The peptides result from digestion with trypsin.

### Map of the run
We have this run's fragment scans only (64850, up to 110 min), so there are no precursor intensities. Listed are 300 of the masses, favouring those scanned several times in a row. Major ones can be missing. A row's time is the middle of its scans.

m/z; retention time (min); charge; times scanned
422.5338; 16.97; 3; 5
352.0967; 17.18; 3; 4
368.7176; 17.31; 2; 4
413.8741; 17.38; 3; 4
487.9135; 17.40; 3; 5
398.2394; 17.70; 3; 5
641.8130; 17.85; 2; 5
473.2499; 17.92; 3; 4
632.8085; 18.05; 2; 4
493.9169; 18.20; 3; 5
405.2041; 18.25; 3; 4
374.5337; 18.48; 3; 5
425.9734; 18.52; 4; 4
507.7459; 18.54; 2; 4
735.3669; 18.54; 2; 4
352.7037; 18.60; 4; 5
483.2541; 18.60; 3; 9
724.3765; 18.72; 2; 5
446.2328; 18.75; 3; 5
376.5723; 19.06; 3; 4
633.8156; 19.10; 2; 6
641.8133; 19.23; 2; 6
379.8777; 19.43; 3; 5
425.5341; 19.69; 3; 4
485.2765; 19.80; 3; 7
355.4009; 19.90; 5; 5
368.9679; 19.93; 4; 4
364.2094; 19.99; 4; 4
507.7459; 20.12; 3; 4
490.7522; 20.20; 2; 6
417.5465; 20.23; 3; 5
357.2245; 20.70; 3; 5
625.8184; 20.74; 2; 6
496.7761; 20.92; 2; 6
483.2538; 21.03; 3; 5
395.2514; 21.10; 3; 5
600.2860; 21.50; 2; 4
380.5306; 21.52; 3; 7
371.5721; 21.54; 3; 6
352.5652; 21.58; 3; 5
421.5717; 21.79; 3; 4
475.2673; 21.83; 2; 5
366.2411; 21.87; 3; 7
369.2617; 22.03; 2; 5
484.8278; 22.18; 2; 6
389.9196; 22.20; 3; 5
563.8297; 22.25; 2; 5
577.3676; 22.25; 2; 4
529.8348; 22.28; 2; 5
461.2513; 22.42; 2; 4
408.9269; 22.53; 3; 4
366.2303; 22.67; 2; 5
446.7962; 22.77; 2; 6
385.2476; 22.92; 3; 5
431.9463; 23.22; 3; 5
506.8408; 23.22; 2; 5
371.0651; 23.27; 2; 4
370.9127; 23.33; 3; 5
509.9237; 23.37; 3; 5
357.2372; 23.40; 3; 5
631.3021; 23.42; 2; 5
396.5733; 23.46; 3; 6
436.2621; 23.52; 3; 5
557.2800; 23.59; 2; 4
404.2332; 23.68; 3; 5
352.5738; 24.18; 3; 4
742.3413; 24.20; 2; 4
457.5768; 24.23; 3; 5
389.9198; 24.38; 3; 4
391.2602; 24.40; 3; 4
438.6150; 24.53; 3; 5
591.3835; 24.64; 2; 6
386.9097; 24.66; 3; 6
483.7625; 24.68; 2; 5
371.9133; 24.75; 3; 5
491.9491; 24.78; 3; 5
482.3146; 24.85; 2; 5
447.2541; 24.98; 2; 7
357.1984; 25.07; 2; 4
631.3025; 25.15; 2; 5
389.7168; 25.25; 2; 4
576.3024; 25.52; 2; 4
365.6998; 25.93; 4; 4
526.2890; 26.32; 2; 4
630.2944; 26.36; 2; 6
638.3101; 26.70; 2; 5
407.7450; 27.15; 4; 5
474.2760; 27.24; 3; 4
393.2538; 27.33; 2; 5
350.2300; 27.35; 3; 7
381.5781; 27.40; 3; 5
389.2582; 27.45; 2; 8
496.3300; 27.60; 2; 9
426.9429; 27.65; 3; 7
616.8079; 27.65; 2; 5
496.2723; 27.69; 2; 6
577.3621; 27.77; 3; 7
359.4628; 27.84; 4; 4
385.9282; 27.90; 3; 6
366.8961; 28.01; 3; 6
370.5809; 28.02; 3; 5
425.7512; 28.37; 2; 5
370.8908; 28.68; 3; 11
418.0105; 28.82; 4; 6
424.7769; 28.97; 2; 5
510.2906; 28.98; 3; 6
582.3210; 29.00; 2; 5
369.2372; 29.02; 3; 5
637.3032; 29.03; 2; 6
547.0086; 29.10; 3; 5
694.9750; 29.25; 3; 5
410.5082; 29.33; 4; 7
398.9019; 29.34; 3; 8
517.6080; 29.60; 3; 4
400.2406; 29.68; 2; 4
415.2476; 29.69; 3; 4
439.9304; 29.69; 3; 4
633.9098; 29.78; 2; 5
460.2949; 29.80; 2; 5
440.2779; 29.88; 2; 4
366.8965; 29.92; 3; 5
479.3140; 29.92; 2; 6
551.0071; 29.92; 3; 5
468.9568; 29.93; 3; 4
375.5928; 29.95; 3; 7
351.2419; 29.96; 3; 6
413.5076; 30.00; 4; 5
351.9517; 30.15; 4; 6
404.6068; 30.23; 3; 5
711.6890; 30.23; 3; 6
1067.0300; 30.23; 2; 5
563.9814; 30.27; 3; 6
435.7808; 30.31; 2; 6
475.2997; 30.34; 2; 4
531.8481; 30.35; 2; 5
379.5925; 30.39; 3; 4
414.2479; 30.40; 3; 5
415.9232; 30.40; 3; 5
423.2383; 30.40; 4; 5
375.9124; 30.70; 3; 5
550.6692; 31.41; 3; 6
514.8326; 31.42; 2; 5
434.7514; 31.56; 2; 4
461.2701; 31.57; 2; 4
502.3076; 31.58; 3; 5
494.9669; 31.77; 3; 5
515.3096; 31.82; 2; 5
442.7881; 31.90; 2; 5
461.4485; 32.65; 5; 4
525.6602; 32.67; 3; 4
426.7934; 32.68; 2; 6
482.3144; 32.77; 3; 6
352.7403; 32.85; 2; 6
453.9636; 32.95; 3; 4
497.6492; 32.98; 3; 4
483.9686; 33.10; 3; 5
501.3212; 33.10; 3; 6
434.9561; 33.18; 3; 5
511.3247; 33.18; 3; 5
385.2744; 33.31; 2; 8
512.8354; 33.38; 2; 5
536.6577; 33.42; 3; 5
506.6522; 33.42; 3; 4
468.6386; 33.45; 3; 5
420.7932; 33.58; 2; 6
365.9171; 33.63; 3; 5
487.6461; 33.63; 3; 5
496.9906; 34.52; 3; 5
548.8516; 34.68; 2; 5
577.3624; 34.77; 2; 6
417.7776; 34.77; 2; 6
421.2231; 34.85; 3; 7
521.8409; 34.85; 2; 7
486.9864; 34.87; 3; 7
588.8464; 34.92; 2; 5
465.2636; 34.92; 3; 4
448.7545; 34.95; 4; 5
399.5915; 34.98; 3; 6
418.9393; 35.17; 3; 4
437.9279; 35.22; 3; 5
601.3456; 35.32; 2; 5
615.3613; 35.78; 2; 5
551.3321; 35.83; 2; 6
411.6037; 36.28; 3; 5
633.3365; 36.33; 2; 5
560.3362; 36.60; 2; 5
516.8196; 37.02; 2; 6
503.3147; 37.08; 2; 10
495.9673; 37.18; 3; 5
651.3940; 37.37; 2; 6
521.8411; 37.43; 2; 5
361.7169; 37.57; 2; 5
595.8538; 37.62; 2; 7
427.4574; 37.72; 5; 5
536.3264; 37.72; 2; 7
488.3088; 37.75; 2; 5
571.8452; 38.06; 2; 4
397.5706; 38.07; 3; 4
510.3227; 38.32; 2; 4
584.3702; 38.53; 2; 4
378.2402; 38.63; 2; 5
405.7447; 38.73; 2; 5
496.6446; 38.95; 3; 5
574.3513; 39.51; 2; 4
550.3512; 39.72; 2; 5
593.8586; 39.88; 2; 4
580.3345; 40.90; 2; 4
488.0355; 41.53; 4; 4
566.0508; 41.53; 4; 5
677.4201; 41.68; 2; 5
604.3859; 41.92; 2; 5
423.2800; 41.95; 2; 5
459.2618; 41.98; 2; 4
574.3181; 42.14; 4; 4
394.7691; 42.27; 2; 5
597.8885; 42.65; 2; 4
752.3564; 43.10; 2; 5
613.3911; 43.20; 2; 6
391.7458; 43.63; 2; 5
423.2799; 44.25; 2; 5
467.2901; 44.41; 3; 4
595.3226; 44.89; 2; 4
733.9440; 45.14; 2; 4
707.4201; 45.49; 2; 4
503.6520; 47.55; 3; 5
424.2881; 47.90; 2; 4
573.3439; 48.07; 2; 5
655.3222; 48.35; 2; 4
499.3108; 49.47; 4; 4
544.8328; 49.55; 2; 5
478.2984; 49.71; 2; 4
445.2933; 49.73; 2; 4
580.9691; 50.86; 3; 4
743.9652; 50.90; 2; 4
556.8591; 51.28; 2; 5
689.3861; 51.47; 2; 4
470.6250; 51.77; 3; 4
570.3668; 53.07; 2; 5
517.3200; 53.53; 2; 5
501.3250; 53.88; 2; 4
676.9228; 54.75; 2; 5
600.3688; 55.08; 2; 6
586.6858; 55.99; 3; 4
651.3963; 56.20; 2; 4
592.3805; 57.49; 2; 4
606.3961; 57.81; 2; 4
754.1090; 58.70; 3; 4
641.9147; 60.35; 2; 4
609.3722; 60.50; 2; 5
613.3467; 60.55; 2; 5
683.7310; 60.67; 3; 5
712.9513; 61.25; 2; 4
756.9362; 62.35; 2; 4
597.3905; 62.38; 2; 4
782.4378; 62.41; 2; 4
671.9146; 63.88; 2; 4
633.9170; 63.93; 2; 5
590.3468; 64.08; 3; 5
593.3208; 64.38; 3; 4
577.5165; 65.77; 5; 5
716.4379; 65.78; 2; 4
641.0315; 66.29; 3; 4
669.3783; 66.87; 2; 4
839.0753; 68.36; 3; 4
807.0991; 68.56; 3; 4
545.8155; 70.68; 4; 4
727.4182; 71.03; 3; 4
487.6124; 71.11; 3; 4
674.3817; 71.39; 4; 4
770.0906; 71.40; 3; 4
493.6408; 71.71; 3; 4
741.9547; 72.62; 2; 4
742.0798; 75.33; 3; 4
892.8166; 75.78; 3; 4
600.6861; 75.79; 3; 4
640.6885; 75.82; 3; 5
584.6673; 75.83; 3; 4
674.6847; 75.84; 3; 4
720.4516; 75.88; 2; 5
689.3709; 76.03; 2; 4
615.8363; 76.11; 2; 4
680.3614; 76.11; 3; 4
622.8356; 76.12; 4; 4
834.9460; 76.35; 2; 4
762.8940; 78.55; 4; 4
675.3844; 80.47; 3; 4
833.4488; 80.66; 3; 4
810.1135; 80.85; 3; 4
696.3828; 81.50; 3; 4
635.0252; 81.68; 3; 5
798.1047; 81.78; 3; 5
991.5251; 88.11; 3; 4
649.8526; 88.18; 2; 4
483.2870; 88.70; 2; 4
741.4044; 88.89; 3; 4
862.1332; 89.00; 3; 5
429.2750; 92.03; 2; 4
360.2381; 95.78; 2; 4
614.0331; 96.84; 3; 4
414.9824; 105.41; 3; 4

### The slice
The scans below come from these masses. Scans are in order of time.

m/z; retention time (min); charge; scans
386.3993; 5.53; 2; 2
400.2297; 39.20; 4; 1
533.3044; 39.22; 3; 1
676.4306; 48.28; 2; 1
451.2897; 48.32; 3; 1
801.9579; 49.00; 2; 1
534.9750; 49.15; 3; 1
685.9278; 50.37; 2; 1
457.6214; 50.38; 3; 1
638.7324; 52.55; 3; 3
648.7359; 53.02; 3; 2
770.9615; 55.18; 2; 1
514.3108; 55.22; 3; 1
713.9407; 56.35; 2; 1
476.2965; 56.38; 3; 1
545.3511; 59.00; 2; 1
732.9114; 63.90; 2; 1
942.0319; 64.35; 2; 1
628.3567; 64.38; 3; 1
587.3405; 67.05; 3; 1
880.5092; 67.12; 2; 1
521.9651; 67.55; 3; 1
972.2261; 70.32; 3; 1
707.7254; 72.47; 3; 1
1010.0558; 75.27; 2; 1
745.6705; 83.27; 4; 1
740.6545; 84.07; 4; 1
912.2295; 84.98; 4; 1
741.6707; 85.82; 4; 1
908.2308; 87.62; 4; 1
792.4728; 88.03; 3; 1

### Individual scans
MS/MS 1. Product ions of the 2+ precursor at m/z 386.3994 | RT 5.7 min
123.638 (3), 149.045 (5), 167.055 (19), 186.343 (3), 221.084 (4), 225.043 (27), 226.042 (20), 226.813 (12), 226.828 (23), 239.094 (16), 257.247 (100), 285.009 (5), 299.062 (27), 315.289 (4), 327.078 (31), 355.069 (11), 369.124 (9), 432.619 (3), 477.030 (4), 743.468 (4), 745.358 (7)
Peptide candidates: unidentified

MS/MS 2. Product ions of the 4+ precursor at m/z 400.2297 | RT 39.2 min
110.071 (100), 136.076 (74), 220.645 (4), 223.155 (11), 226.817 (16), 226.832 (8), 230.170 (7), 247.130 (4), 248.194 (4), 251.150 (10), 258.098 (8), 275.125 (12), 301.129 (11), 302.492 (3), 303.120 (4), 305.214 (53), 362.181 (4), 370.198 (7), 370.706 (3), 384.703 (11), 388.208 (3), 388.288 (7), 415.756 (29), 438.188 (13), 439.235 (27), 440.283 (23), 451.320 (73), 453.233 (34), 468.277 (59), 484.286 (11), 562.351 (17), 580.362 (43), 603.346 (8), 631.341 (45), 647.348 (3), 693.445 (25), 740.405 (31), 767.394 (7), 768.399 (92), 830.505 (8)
Peptide candidates:
  (+304.21)-YYHHIEK(+304.21) | 0.99
Identified fragments: 451.32 = y1, 580.36 = y2, 693.45 = y3, 830.51 = y4, 415.76 = y4++, 484.29 = y5++, 468.28 = b1, 631.34 = b2, 768.40 = b3, 384.70 = b3++, 453.23 = b4++, 302.49 = b4+++, 562.35 = y2-H2O, 440.28 = a1, 603.35 = a2, 740.41 = a3, 223.16 = int HI-CO, 247.13 = int HH-CO, 251.15 = int HI, 275.13 = int HH, 301.13 = int YH, 388.21 = int HHI, 438.19 = int YHH, 110.07 = immonium H, 136.08 = immonium Y, 305.21 = cleaved tag

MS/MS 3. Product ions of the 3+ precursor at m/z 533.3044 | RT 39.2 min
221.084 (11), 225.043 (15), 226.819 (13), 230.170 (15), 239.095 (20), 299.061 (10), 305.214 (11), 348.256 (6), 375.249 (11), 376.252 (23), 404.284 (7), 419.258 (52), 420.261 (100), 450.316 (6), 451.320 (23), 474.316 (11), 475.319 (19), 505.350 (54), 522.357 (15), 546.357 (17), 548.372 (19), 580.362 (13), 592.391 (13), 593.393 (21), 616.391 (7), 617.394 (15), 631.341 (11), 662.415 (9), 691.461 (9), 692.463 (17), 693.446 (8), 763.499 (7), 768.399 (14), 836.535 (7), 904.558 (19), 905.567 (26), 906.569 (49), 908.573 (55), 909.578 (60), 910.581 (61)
Same neutral mass as scan 2, at another charge and at about the same time. Shared peaks include that scan's b2, b3, y1, y2 and y3.
Peptide candidates:
  (+304.21)-YYHHIEK(+304.21) | 0.90
Identified fragments: 451.32 = y1, 580.36 = y2, 693.45 = y3, 631.34 = b2, 768.40 = b3, 305.21 = cleaved tag

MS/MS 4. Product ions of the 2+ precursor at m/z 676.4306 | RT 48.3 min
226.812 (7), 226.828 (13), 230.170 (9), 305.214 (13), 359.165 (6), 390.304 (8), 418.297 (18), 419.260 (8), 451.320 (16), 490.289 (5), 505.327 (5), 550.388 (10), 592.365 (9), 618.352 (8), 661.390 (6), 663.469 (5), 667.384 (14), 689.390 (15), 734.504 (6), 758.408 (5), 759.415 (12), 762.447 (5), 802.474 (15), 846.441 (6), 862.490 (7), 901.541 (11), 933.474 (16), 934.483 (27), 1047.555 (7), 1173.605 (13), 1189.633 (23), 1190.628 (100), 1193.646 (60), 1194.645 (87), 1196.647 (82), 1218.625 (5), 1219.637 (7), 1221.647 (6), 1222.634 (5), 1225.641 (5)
Peptide candidates:
  (+304.21)-NAQAIVK(+304.21) | 0.90
Identified fragments: 451.32 = y1, 550.39 = y2, 663.47 = y3, 734.50 = y4, 419.26 = b1, 490.29 = b2, 618.35 = b3, 689.39 = b4, 802.47 = b5, 901.54 = b6, 661.39 = a4, 305.21 = cleaved tag

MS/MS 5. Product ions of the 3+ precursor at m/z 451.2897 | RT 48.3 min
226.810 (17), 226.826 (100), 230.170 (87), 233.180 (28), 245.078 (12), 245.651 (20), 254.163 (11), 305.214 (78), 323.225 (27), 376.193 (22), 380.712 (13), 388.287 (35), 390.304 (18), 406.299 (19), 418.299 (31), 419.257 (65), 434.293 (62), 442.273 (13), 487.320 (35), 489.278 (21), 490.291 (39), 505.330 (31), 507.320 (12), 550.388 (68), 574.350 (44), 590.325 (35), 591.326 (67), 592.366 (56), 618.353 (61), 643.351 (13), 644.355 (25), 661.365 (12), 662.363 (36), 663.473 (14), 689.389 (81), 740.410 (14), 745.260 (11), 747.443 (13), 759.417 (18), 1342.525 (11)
The same neutral mass as scan 4, at another charge and at about the same time. The peaks in common include scan 4's b1, b2, b3, b4, y2 and y3.
Peptide candidates:
  (+304.21)-NAQAIVK(+304.21) | 0.99
Identified fragments: 550.39 = y2, 663.47 = y3, 419.26 = b1, 490.29 = b2, 618.35 = b3, 689.39 = b4, 434.29 = y1-NH3, 305.21 = cleaved tag
Likely also present: (+304.21)-LSSPATLNSR (3+), giving 376.19 = y3, 489.28 = y4, 505.33 = b2, 590.33 = y5, 592.37 = b3, 661.37 = y6

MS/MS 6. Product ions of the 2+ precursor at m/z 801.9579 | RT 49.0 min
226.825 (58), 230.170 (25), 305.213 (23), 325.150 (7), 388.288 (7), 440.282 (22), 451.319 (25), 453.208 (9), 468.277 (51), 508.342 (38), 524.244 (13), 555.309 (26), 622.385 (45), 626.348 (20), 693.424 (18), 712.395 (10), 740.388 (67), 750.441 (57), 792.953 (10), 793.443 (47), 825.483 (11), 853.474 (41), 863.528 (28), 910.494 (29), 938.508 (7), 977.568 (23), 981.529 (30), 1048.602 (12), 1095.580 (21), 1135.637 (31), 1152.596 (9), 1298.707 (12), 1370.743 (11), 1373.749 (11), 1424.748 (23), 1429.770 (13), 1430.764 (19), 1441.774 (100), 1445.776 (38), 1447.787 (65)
Peptide candidates:
  (+304.21)-YSANLGANGK(+304.21) | 0.99
Identified fragments: 451.32 = y1, 508.34 = y2, 622.39 = y3, 693.42 = y4, 750.44 = y5, 863.53 = y6, 977.57 = y7, 1048.60 = y8, 1135.64 = y9, 468.28 = b1, 555.31 = b2, 626.35 = b3, 740.39 = b4, 853.47 = b5, 910.49 = b6, 981.53 = b7, 1095.58 = b8, 1152.60 = b9, 440.28 = a1, 712.40 = a4, 825.48 = a5, 792.95 = parent-H2O++, 793.44 = parent-NH3++, 305.21 = cleaved tag

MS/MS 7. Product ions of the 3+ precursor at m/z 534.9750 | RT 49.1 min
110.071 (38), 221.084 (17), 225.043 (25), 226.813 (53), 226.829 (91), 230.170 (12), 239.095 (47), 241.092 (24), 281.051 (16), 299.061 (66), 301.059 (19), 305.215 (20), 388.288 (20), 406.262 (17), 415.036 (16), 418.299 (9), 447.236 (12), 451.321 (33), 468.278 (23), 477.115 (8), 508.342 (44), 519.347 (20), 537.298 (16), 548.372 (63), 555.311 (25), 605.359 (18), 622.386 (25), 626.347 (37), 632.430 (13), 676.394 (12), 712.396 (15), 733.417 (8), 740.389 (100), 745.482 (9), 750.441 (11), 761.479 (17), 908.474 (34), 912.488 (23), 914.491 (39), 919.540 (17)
Same neutral mass as scan 6, at another charge and at about the same time. The peaks in common include that scan's b1, b2, b3, b4, y1, y2, y3 and y5.
Peptide candidates:
  (+304.21)-YSANLGANGK(+304.21) | 0.99
Identified fragments: 451.32 = y1, 508.34 = y2, 622.39 = y3, 750.44 = y5, 468.28 = b1, 555.31 = b2, 626.35 = b3, 740.39 = b4, 605.36 = y3-NH3, 676.39 = y4-NH3, 733.42 = y5-NH3, 537.30 = b2-H2O, 712.40 = a4, 305.22 = cleaved tag

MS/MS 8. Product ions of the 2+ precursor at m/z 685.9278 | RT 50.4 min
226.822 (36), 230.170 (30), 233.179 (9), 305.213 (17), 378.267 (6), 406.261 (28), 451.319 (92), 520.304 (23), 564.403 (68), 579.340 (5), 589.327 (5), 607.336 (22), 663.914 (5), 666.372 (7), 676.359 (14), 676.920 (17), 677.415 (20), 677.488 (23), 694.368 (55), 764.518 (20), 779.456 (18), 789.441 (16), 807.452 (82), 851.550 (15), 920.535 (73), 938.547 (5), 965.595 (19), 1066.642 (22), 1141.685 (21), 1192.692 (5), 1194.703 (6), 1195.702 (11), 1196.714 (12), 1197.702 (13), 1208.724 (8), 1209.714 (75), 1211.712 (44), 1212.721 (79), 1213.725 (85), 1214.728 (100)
Peptide candidates:
  (+304.21)-TNSSIIK(+304.21) | 0.99
Identified fragments: 451.32 = y1, 564.40 = y2, 677.49 = y3, 764.52 = y4, 851.55 = y5, 965.60 = y6, 406.26 = b1, 520.30 = b2, 607.34 = b3, 694.37 = b4, 807.45 = b5, 920.54 = b6, 589.33 = b3-H2O, 676.36 = b4-H2O, 789.44 = b5-H2O, 378.27 = a1, 579.34 = a3, 666.37 = a4, 779.46 = a5, 676.92 = parent-H2O++, 677.42 = parent-NH3++, 305.21 = cleaved tag

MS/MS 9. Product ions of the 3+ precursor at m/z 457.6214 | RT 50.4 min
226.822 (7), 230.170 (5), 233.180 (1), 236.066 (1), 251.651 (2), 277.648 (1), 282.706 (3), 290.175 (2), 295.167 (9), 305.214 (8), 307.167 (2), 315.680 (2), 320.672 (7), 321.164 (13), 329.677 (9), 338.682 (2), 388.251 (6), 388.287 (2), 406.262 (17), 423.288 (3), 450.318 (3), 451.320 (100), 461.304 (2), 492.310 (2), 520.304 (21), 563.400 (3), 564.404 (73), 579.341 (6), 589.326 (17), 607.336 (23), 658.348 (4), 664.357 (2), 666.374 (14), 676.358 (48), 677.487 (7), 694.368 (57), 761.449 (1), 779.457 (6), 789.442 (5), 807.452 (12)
The same neutral mass as scan 8, in a different charge state and at about the same time. The peaks in common include scan 8's b1, b2, b3, b4, b5, y1, y2 and y3.
Peptide candidates:
  (+304.21)-TNSSIIK(+304.21) | 0.99
Identified fragments: 451.32 = y1, 564.40 = y2, 282.71 = y2++, 677.49 = y3, 406.26 = b1, 520.30 = b2, 607.34 = b3, 694.37 = b4, 807.45 = b5, 589.33 = b3-H2O, 676.36 = b4-H2O, 789.44 = b5-H2O, 492.31 = a2, 579.34 = a3, 666.37 = a4, 779.46 = a5, 305.21 = cleaved tag

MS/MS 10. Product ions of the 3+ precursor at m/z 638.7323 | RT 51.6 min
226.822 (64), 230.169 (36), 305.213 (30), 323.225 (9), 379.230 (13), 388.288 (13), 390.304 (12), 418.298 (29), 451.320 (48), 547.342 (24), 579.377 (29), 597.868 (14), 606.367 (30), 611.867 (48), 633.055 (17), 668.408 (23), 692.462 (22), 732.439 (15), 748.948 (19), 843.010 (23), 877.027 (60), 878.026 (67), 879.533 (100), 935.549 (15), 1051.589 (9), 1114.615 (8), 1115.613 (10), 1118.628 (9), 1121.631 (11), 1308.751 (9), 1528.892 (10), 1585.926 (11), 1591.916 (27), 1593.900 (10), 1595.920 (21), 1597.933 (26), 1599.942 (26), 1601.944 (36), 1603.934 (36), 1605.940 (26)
Peptide candidates:
  (+304.21)-IEK(+304.21)NEIQK(+304.21) | 0.99
Identified fragments: 451.32 = y1, 579.38 = y2, 692.46 = y3, 935.55 = y5, 748.95 = y7++, 418.30 = b1, 547.34 = b2, 611.87 = b5++, 668.41 = b6++, 732.44 = b7++, 390.30 = a1, 633.06 = parent-NH3+++, 305.21 = cleaved tag

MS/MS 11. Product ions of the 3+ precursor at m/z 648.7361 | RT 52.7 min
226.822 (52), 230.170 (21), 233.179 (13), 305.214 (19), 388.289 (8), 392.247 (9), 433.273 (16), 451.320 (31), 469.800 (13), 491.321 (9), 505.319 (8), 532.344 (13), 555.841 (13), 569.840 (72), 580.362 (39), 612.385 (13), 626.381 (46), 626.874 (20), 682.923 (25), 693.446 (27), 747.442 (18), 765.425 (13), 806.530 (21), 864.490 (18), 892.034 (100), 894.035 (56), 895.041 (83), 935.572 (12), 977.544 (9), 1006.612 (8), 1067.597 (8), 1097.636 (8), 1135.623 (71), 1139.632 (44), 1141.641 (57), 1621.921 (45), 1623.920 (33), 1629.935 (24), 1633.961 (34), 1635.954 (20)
Peptide candidates:
  (+304.21)-SK(+304.21)NAELIEK(+304.21) | 0.99
Identified fragments: 451.32 = y1, 580.36 = y2, 693.45 = y3, 806.53 = y4, 935.57 = y5, 1006.61 = y6, 392.25 = b1, 469.80 = b3++, 505.32 = b4++, 569.84 = b5++, 626.38 = b6++, 682.92 = b7++, 747.44 = b8++, 305.21 = cleaved tag

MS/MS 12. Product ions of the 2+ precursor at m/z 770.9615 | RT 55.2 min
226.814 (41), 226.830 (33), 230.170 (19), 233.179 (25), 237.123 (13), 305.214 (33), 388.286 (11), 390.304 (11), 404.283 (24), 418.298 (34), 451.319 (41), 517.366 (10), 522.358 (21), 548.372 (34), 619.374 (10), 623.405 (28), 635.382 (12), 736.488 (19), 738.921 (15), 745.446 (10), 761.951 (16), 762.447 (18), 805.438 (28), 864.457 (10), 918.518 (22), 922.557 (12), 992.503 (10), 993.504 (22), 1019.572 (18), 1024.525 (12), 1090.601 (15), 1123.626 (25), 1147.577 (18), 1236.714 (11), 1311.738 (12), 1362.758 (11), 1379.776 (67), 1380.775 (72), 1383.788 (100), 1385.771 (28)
Peptide candidates:
  (+304.21)-LSNGELTAK(+304.21) | 0.99
Identified fragments: 451.32 = y1, 522.36 = y2, 623.41 = y3, 736.49 = y4, 922.56 = y6, 1123.63 = y8, 418.30 = b1, 619.37 = b3, 805.44 = b5, 918.52 = b6, 1019.57 = b7, 1090.60 = b8, 390.30 = a1, 761.95 = parent-H2O++, 762.45 = parent-NH3++, 305.21 = cleaved tag

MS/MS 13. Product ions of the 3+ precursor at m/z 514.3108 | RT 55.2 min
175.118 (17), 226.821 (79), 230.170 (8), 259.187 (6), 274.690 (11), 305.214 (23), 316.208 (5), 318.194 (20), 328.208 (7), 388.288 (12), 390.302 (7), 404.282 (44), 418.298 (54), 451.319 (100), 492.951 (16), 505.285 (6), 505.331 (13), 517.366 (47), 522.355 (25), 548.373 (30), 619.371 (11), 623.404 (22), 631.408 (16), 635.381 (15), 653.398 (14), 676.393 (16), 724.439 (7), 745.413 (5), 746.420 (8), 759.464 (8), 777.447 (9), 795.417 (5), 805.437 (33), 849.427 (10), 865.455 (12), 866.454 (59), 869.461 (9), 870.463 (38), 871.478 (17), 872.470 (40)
The same neutral mass as scan 12, at another charge and at about the same time. Recurring here: scan 12's b1, b3, b5, y1, y2 and y3.
Peptide candidates:
  (+304.21)-LSNGELTAK(+304.21) | 0.99
Identified fragments: 451.32 = y1, 522.36 = y2, 623.40 = y3, 418.30 = b1, 505.33 = b2, 619.37 = b3, 676.39 = b4, 805.44 = b5, 390.30 = a1, 777.45 = a5, 305.21 = cleaved tag

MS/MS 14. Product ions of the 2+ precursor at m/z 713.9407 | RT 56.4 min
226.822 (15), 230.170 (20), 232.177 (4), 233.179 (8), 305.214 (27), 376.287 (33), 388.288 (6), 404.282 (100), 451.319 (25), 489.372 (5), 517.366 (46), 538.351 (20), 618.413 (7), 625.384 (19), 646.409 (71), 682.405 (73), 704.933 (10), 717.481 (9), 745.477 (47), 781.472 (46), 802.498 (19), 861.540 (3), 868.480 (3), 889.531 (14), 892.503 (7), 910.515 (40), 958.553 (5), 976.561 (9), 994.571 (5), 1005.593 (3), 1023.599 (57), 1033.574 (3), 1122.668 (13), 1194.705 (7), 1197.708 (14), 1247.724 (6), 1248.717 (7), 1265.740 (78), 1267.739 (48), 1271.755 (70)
Peptide candidates:
  (+304.21)-VIEVGSSK(+304.21) | 0.99
Identified fragments: 451.32 = y1, 538.35 = y2, 625.38 = y3, 682.41 = y4, 781.47 = y5, 910.52 = y6, 1023.60 = y7, 404.28 = b1, 517.37 = b2, 646.41 = b3, 745.48 = b4, 802.50 = b5, 889.53 = b6, 976.56 = b7, 892.50 = y6-H2O, 1005.59 = y7-H2O, 958.55 = b7-H2O, 376.29 = a1, 489.37 = a2, 618.41 = a3, 717.48 = a4, 861.54 = a6, 704.93 = parent-H2O++, 305.21 = cleaved tag

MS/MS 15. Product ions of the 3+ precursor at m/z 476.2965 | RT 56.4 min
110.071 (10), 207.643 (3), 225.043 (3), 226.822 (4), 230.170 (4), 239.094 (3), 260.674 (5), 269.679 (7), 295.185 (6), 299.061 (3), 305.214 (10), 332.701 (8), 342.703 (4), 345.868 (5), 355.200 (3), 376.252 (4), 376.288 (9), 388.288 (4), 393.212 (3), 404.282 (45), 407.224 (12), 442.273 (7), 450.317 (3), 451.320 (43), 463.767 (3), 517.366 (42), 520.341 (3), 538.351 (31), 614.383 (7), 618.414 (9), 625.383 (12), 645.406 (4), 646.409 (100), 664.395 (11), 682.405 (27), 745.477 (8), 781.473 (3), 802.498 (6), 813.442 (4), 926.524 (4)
The same neutral mass as scan 14, in a different charge state and at about the same time. Shared peaks include scan 14's b3, b4, b5, y1, y2, y3, y4 and y5.
Peptide candidates:
  (+304.21)-VIEVGSSK(+304.21) | 0.99
Identified fragments: 451.32 = y1, 538.35 = y2, 269.68 = y2++, 625.38 = y3, 682.41 = y4, 781.47 = y5, 404.28 = b1, 517.37 = b2, 646.41 = b3, 745.48 = b4, 802.50 = b5, 520.34 = y2-H2O, 260.67 = y2-H2O++, 664.40 = y4-H2O, 332.70 = y4-H2O++, 376.29 = a1, 618.41 = a3, 305.21 = cleaved tag

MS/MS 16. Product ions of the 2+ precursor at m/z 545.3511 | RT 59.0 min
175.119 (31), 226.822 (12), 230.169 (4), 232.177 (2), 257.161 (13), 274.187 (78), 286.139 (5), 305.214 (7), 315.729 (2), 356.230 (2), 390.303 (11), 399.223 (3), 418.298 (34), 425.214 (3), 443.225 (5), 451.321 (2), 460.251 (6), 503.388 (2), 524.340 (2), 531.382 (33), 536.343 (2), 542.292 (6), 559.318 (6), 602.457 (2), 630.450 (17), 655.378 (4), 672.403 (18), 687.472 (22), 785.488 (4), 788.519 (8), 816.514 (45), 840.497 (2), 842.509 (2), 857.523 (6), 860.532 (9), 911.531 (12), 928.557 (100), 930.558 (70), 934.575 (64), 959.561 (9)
Peptide candidates:
  (+304.21)-IIVGEVR | 0.99
Identified fragments: 175.12 = y1, 274.19 = y2, 460.25 = y4, 559.32 = y5, 672.40 = y6, 418.30 = b1, 531.38 = b2, 630.45 = b3, 687.47 = b4, 816.51 = b5, 257.16 = y2-NH3, 443.23 = y4-NH3, 542.29 = y5-NH3, 655.38 = y6-NH3, 390.30 = a1, 503.39 = a2, 602.46 = a3, 788.52 = a5, 536.34 = parent-H2O++, 286.14 = int VGE, 399.22 = int IVGE, 305.21 = cleaved tag

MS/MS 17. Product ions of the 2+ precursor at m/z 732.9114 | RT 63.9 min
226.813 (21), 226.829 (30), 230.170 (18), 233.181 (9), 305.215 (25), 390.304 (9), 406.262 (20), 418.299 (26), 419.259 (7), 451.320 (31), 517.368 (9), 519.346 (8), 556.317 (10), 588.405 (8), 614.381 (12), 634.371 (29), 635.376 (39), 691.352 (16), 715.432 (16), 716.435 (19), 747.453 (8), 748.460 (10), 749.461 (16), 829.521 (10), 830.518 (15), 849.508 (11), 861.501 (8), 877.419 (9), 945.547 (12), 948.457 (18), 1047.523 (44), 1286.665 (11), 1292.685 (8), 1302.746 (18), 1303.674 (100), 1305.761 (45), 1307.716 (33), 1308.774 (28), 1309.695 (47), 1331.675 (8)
Peptide candidates:
  (+304.21)-IVAGESMLGGAR | 0.90
Identified fragments: 691.35 = y7, 877.42 = y9, 948.46 = y10, 1047.52 = y11, 418.30 = b1, 517.37 = b2, 588.41 = b3, 861.50 = b6, 390.30 = a1, 305.22 = cleaved tag

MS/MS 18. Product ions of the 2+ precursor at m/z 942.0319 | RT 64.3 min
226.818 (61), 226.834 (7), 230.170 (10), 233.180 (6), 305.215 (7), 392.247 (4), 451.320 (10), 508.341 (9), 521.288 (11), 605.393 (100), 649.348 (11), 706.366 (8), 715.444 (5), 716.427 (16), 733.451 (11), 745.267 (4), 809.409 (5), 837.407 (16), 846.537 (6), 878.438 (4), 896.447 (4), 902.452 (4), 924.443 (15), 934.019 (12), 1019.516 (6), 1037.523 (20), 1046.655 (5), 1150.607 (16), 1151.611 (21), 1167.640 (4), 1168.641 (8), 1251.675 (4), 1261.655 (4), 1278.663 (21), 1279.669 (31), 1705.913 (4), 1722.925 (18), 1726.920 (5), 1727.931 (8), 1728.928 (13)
Peptide candidates:
  (+304.21)-SEQGMSLLQPGK(+304.21) | 0.99
Identified fragments: 451.32 = y1, 508.34 = y2, 605.39 = y3, 733.45 = y4, 846.54 = y5, 1046.66 = y7, 392.25 = b1, 521.29 = b2, 649.35 = b3, 706.37 = b4, 837.41 = b5, 924.44 = b6, 1037.52 = b7, 1150.61 = b8, 1278.66 = b9, 715.44 = y4-H2O, 716.43 = y4-NH3, 1019.52 = b7-H2O, 809.41 = a5, 896.45 = a6, 305.22 = cleaved tag, 1151.61 = b8 isotope, 1279.67 = b9 isotope

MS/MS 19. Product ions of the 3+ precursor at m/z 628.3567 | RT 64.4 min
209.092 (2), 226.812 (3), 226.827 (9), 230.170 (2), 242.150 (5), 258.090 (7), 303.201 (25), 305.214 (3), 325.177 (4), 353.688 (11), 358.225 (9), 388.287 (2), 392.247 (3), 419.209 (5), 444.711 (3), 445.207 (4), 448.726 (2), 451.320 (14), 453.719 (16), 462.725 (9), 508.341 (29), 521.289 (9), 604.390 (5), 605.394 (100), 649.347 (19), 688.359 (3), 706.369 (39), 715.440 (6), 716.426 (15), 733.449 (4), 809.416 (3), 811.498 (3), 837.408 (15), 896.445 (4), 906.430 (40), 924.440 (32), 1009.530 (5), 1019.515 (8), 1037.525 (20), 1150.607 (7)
The same neutral mass as scan 18, in a different charge state and at about the same time. Recurring here: scan 18's b5, b6, b7, b8, y1, y2, y3 and y4.
Peptide candidates:
  (+304.21)-SEQGMSLLQPGK(+304.21) | 0.99
Identified fragments: 451.32 = y1, 508.34 = y2, 605.39 = y3, 303.20 = y3++, 733.45 = y4, 392.25 = b1, 521.29 = b2, 649.35 = b3, 706.37 = b4, 837.41 = b5, 924.44 = b6, 1037.53 = b7, 1150.61 = b8, 715.44 = y4-H2O, 716.43 = y4-NH3, 688.36 = b4-H2O, 906.43 = b6-H2O, 1019.52 = b7-H2O, 809.42 = a5, 896.45 = a6, 1009.53 = a7, 242.15 = int LQ, 305.21 = cleaved tag

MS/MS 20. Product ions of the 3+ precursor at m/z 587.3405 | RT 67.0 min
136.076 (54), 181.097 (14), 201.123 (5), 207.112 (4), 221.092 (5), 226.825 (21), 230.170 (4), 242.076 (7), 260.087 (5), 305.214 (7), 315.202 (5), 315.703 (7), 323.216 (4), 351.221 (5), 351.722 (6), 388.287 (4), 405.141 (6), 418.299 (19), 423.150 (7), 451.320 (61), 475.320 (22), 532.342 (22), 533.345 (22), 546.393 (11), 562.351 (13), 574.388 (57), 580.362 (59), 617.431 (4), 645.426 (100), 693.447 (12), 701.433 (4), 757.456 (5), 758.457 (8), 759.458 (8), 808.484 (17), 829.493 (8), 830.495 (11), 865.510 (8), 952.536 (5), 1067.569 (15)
Peptide candidates:
  (+304.21)-LGVAYGSDLEK(+304.21) | 0.99
Identified fragments: 451.32 = y1, 580.36 = y2, 693.45 = y3, 418.30 = b1, 475.32 = b2, 574.39 = b3, 645.43 = b4, 808.48 = b5, 865.51 = b6, 952.54 = b7, 1067.57 = b8, 562.35 = y2-H2O, 546.39 = a3, 617.43 = a4, 221.09 = int YG, 242.08 = int GSD-H2O, 260.09 = int GSD, 423.15 = int YGSD, 136.08 = immonium Y, 305.21 = cleaved tag

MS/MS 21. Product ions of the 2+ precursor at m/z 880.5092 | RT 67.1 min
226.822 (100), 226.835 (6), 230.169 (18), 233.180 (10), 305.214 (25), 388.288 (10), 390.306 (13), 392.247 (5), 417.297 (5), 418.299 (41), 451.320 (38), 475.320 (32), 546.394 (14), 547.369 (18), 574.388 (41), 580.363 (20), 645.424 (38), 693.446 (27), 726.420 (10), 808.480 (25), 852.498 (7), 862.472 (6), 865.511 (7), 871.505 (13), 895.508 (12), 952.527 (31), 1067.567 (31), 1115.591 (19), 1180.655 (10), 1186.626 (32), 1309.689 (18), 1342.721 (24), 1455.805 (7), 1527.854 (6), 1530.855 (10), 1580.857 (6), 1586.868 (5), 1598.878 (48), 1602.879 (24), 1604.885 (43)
Same neutral mass as scan 20, at another charge and at about the same time. The peaks in common include scan 20's b2, b3, b4, b6, b8, y1, y2 and y3.
Peptide candidates:
  (+304.21)-LGVAYGSDLEK(+304.21) | 0.99
Identified fragments: 451.32 = y1, 580.36 = y2, 693.45 = y3, 895.51 = y5, 1115.59 = y7, 1186.63 = y8, 1342.72 = y10, 418.30 = b1, 475.32 = b2, 574.39 = b3, 645.42 = b4, 865.51 = b6, 1067.57 = b8, 1180.66 = b9, 1309.69 = b10, 390.31 = a1, 546.39 = a3, 871.51 = parent-H2O++, 305.21 = cleaved tag

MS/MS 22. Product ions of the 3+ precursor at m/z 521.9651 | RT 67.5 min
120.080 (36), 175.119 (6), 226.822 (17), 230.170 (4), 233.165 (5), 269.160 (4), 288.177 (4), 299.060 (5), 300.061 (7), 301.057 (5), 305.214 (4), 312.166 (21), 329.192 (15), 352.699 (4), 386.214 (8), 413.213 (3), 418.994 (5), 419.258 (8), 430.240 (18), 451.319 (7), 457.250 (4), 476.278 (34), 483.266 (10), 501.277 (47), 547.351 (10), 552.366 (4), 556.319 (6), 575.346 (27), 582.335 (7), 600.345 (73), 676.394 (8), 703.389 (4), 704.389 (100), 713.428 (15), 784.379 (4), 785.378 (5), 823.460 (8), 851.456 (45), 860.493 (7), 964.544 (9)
Peptide candidates:
  (+304.21)-NGVEFIVATPGR | 0.99
Identified fragments: 175.12 = y1, 329.19 = y3, 430.24 = y4, 501.28 = y5, 600.35 = y6, 713.43 = y7, 860.49 = y8, 419.26 = b1, 476.28 = b2, 575.35 = b3, 704.39 = b4, 851.46 = b5, 964.54 = b6, 312.17 = y3-NH3, 413.21 = y4-NH3, 483.27 = y5-H2O, 582.34 = y6-H2O, 547.35 = a3, 676.39 = a4, 823.46 = a5, 120.08 = immonium F, 305.21 = cleaved tag

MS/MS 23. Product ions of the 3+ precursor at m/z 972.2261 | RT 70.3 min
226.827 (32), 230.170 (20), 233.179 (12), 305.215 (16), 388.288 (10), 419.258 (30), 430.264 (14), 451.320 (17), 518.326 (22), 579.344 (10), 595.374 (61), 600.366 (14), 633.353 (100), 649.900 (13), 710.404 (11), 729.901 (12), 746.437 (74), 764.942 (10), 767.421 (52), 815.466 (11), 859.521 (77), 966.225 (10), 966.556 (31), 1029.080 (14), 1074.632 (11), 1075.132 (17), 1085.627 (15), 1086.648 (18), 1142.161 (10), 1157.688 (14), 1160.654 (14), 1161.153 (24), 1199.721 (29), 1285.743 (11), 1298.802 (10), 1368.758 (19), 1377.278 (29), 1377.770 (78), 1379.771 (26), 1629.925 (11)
Peptide candidates:
  (+304.21)-NVDIILNAQTTEVK(+304.21)GDGSK(+304.21) | 0.99
Identified fragments: 451.32 = y1, 595.37 = y3, 710.40 = y4, 767.42 = y5, 1199.72 = y6, 600.37 = y6++, 1298.80 = y7, 649.90 = y7++, 764.94 = y9++, 1629.93 = y10, 815.47 = y10++, 419.26 = b1, 518.33 = b2, 633.35 = b3, 746.44 = b4, 859.52 = b5, 1086.65 = b7, 1157.69 = b8, 1285.74 = b9, 1074.63 = b14++, 1160.65 = b16++, 966.23 = parent-H2O+++, 966.56 = parent-NH3+++, 305.22 = cleaved tag, 1075.13 = b14++ isotope, 1161.15 = b16++ isotope

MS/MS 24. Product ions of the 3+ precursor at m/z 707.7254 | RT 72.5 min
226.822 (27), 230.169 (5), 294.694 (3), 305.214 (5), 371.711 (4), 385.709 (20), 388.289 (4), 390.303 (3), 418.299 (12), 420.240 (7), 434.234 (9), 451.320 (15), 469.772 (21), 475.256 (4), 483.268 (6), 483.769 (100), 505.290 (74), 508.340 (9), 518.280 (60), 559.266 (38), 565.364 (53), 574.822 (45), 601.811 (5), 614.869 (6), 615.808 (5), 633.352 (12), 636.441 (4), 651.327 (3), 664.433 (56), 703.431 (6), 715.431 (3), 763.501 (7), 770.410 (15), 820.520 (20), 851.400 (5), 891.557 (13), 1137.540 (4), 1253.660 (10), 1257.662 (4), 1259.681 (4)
Peptide candidates:
  (+304.21)-DVNHPVC(+47.98)LAGVVGGK(+304.21) | 0.90
Identified fragments: 451.32 = y1, 508.34 = y2, 565.36 = y3, 664.43 = y4, 763.50 = y5, 820.52 = y6, 891.56 = y7, 420.24 = b1, 633.35 = b3, 770.41 = b4, 385.71 = b4++, 434.23 = b5++, 483.77 = b6++, 559.27 = b7++, 615.81 = b8++, 651.33 = b9++, 475.26 = b6-NH3++, 305.21 = cleaved tag

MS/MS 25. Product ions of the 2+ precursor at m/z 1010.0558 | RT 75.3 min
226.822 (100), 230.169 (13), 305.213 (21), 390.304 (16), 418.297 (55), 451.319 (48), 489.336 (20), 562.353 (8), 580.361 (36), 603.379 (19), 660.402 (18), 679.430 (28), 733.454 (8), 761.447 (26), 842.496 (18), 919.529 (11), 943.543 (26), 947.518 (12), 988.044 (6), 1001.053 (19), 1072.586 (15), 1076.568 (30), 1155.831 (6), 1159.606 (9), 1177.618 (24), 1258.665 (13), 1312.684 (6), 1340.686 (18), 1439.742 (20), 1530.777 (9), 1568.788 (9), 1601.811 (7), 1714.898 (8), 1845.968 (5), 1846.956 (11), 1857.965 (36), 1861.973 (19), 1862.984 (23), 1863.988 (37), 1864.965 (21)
Peptide candidates:
  (+304.21)-LANGTWETYVEK(+304.21) | 0.99
Identified fragments: 451.32 = y1, 580.36 = y2, 679.43 = y3, 842.50 = y4, 943.54 = y5, 1072.59 = y6, 1258.67 = y7, 1530.78 = y10, 1601.81 = y11, 418.30 = b1, 489.34 = b2, 603.38 = b3, 660.40 = b4, 761.45 = b5, 947.52 = b6, 1076.57 = b7, 1177.62 = b8, 1340.69 = b9, 1439.74 = b10, 1568.79 = b11, 562.35 = y2-H2O, 1159.61 = b8-H2O, 390.30 = a1, 733.45 = a5, 919.53 = a6, 1312.68 = a9, 1001.05 = parent-H2O++, 305.21 = cleaved tag

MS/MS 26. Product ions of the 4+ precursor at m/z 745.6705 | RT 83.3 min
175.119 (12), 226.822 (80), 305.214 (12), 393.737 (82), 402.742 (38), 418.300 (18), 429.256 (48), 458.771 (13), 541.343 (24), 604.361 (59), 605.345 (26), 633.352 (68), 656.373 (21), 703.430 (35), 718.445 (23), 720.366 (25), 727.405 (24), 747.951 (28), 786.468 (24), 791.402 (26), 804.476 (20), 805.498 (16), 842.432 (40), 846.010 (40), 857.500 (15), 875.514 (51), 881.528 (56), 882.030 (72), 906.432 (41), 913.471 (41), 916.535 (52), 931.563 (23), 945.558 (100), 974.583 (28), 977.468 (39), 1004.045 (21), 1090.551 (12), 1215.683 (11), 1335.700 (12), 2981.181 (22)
Peptide candidates:
  (+304.21)-LGEVTAVPGRPIPVAQLADADALM(+15.99)VR | 0.99
Identified fragments: 175.12 = y1, 605.35 = y5, 720.37 = y6, 791.40 = y7, 906.43 = y8, 977.47 = y9, 1090.55 = y10, 418.30 = b1, 604.36 = b3, 703.43 = b4, 804.48 = b5, 875.51 = b6, 974.58 = b7, 747.95 = b12++, 846.01 = b14++, 881.53 = b15++, 945.56 = b16++, 541.34 = y5-CH4SO, 656.37 = y6-CH4SO, 727.41 = y7-CH4SO, 842.43 = y8-CH4SO, 913.47 = y9-CH4SO, 786.47 = b5-H2O, 857.50 = b6-H2O, 305.21 = cleaved tag, 882.03 = b15++ isotope

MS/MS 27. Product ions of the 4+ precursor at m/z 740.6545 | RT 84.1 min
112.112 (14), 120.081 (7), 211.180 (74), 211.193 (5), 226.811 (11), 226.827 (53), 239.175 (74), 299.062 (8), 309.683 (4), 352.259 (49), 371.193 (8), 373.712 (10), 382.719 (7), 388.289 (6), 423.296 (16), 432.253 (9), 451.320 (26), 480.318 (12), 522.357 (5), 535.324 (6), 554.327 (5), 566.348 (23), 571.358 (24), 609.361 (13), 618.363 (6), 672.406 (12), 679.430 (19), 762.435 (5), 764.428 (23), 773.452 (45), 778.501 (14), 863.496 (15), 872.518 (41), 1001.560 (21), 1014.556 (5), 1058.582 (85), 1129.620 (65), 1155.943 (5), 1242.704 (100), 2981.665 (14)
Peptide candidates:
  (+304.21)-MVTQVISTVNDPYSDQVVIDK(+304.21) | 0.90
Identified fragments: 451.32 = y1, 566.35 = y2, 679.43 = y3, 778.50 = y4, 535.32 = b2, 764.43 = b4, 863.50 = b5, 618.36 = b3-H2O

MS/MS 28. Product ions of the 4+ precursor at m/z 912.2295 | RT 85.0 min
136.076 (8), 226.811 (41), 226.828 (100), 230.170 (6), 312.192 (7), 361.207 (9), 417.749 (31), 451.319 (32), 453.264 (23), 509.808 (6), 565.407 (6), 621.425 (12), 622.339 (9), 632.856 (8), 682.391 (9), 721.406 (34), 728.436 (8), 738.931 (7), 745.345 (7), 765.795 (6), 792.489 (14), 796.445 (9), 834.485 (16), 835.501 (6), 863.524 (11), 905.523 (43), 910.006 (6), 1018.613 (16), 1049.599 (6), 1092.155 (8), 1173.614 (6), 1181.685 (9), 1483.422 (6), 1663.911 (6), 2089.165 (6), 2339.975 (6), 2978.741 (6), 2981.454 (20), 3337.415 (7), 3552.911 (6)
Peptide candidates:
  (+304.21)-TSEVIAIYPITPSSTM(+15.99)AEQADAWAGNGLK(+304.21) | 0.90
Identified fragments: 451.32 = y1, 621.43 = y3, 792.49 = y5, 863.52 = y6, 1049.60 = y7, 622.34 = b3, 721.41 = b4, 834.49 = b5, 905.52 = b6, 1018.61 = b7, 1181.69 = b8, 312.19 = int PIT, 136.08 = immonium Y

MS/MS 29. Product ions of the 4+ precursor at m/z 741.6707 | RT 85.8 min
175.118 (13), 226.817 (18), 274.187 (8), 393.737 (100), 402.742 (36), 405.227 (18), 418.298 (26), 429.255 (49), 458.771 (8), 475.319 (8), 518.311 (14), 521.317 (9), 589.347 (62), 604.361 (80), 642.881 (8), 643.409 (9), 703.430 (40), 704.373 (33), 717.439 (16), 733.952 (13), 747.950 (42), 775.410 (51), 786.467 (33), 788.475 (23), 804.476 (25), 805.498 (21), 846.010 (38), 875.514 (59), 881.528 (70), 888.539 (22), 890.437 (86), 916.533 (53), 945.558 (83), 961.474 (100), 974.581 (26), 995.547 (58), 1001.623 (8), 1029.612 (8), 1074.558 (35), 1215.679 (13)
Relative to scan 26, this peptide measures about 16.00 Da lighter. Recurring here: that scan's b5, b6, b7, b12++, b14++, b15++, b16++ and y1. Shifted by that mass: scan 26's y5 to 589.35, y6 to 704.37, y7 to 775.41, y8 to 890.44, y9 to 961.47.
Peptide candidates:
  (+304.21)-LGEVTAVPGRPIPVAQLADADALMVR | 0.99
Identified fragments: 175.12 = y1, 274.19 = y2, 405.23 = y3, 518.31 = y4, 589.35 = y5, 704.37 = y6, 775.41 = y7, 890.44 = y8, 961.47 = y9, 1074.56 = y10, 995.55 = y19++, 418.30 = b1, 475.32 = b2, 604.36 = b3, 703.43 = b4, 804.48 = b5, 875.51 = b6, 974.58 = b7, 642.88 = b10++, 747.95 = b12++, 846.01 = b14++, 881.53 = b15++, 945.56 = b16++, 786.47 = b5-H2O, 521.32 = int PGRPI

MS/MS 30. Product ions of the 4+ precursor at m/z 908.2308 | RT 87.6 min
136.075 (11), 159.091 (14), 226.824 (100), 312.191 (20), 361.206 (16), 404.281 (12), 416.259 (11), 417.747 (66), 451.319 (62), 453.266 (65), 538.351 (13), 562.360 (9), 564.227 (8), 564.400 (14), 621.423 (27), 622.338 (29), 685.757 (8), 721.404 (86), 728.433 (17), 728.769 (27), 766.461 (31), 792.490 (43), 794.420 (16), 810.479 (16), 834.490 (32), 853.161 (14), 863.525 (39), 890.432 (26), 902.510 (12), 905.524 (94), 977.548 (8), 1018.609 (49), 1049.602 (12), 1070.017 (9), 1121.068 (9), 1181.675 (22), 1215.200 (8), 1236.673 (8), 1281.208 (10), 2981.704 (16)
Compared with scan 28, this peptide measures about 15.99 Da lighter. Shared peaks include scan 28's b6, b7, b8, y1, y3, y5, y6 and y7.
Peptide candidates:
  (+304.21)-TSEVIAIYPITPSSTMAEQADAWAGNGLK(+304.21) | 0.90
Identified fragments: 451.32 = y1, 564.40 = y2, 621.42 = y3, 792.49 = y5, 863.53 = y6, 1049.60 = y7, 622.34 = b3, 721.40 = b4, 834.49 = b5, 905.52 = b6, 1018.61 = b7, 1181.68 = b8, 312.19 = int PIT, 136.08 = immonium Y, 159.09 = immonium W

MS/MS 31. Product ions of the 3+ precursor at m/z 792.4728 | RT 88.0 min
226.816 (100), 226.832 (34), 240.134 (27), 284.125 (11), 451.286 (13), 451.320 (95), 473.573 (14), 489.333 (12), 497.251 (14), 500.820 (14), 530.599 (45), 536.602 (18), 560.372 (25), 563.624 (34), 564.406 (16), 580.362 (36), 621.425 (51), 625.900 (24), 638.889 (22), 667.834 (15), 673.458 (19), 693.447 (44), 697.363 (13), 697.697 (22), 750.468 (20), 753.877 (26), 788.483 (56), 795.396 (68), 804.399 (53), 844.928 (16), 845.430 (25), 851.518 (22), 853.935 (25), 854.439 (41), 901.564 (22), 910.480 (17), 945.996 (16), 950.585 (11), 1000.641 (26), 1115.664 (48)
Peptide candidates:
  (+304.21)-ALAIN(+0.98)LVDPAAAGTVIEK(+304.21) | 0.99
Identified fragments: 451.32 = y1, 580.36 = y2, 693.45 = y3, 950.59 = y6, 489.33 = b2, 560.37 = b3, 673.46 = b4, 788.48 = b5, 901.56 = b6, 1000.64 = b7, 1115.66 = b8, 240.13 = int PAA, 284.13 = int DPA

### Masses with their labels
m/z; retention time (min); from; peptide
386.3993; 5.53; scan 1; unknown
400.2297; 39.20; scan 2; (+304.21)-YYHHIEK(+304.21)
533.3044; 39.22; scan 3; (+304.21)-YYHHIEK(+304.21)
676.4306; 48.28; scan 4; (+304.21)-NAQAIVK(+304.21)
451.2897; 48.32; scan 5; (+304.21)-NAQAIVK(+304.21)
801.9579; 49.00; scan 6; (+304.21)-YSANLGANGK(+304.21)
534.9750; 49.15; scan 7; (+304.21)-YSANLGANGK(+304.21)
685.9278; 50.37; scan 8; (+304.21)-TNSSIIK(+304.21)
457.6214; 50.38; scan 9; (+304.21)-TNSSIIK(+304.21)
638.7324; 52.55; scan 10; (+304.21)-IEK(+304.21)NEIQK(+304.21)
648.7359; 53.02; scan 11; (+304.21)-SK(+304.21)NAELIEK(+304.21)
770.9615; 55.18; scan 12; (+304.21)-LSNGELTAK(+304.21)
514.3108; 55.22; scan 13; (+304.21)-LSNGELTAK(+304.21)
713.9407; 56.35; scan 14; (+304.21)-VIEVGSSK(+304.21)
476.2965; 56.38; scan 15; (+304.21)-VIEVGSSK(+304.21)
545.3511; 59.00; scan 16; (+304.21)-IIVGEVR
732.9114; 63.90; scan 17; (+304.21)-IVAGESMLGGAR
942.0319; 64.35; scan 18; (+304.21)-SEQGMSLLQPGK(+304.21)
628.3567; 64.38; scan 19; (+304.21)-SEQGMSLLQPGK(+304.21)
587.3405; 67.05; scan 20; (+304.21)-LGVAYGSDLEK(+304.21)
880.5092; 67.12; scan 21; (+304.21)-LGVAYGSDLEK(+304.21)
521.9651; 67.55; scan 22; (+304.21)-NGVEFIVATPGR
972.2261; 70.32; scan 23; (+304.21)-NVDIILNAQTTEVK(+304.21)GDGSK(+304.21)
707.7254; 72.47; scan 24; (+304.21)-DVNHPVC(+47.98)LAGVVGGK(+304.21)
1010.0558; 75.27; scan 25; (+304.21)-LANGTWETYVEK(+304.21)
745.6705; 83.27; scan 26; (+304.21)-LGEVTAVPGRPIPVAQLADADALM(+15.99)VR
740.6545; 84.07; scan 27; (+304.21)-MVTQVISTVNDPYSDQVVIDK(+304.21)
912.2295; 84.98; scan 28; (+304.21)-TSEVIAIYPITPSSTM(+15.99)AEQADAWAGNGLK(+304.21)
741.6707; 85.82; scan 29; (+304.21)-LGEVTAVPGRPIPVAQLADADALMVR
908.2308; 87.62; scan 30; (+304.21)-TSEVIAIYPITPSSTMAEQADAWAGNGLK(+304.21)
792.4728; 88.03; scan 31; (+304.21)-ALAIN(+0.98)LVDPAAAGTVIEK(+304.21)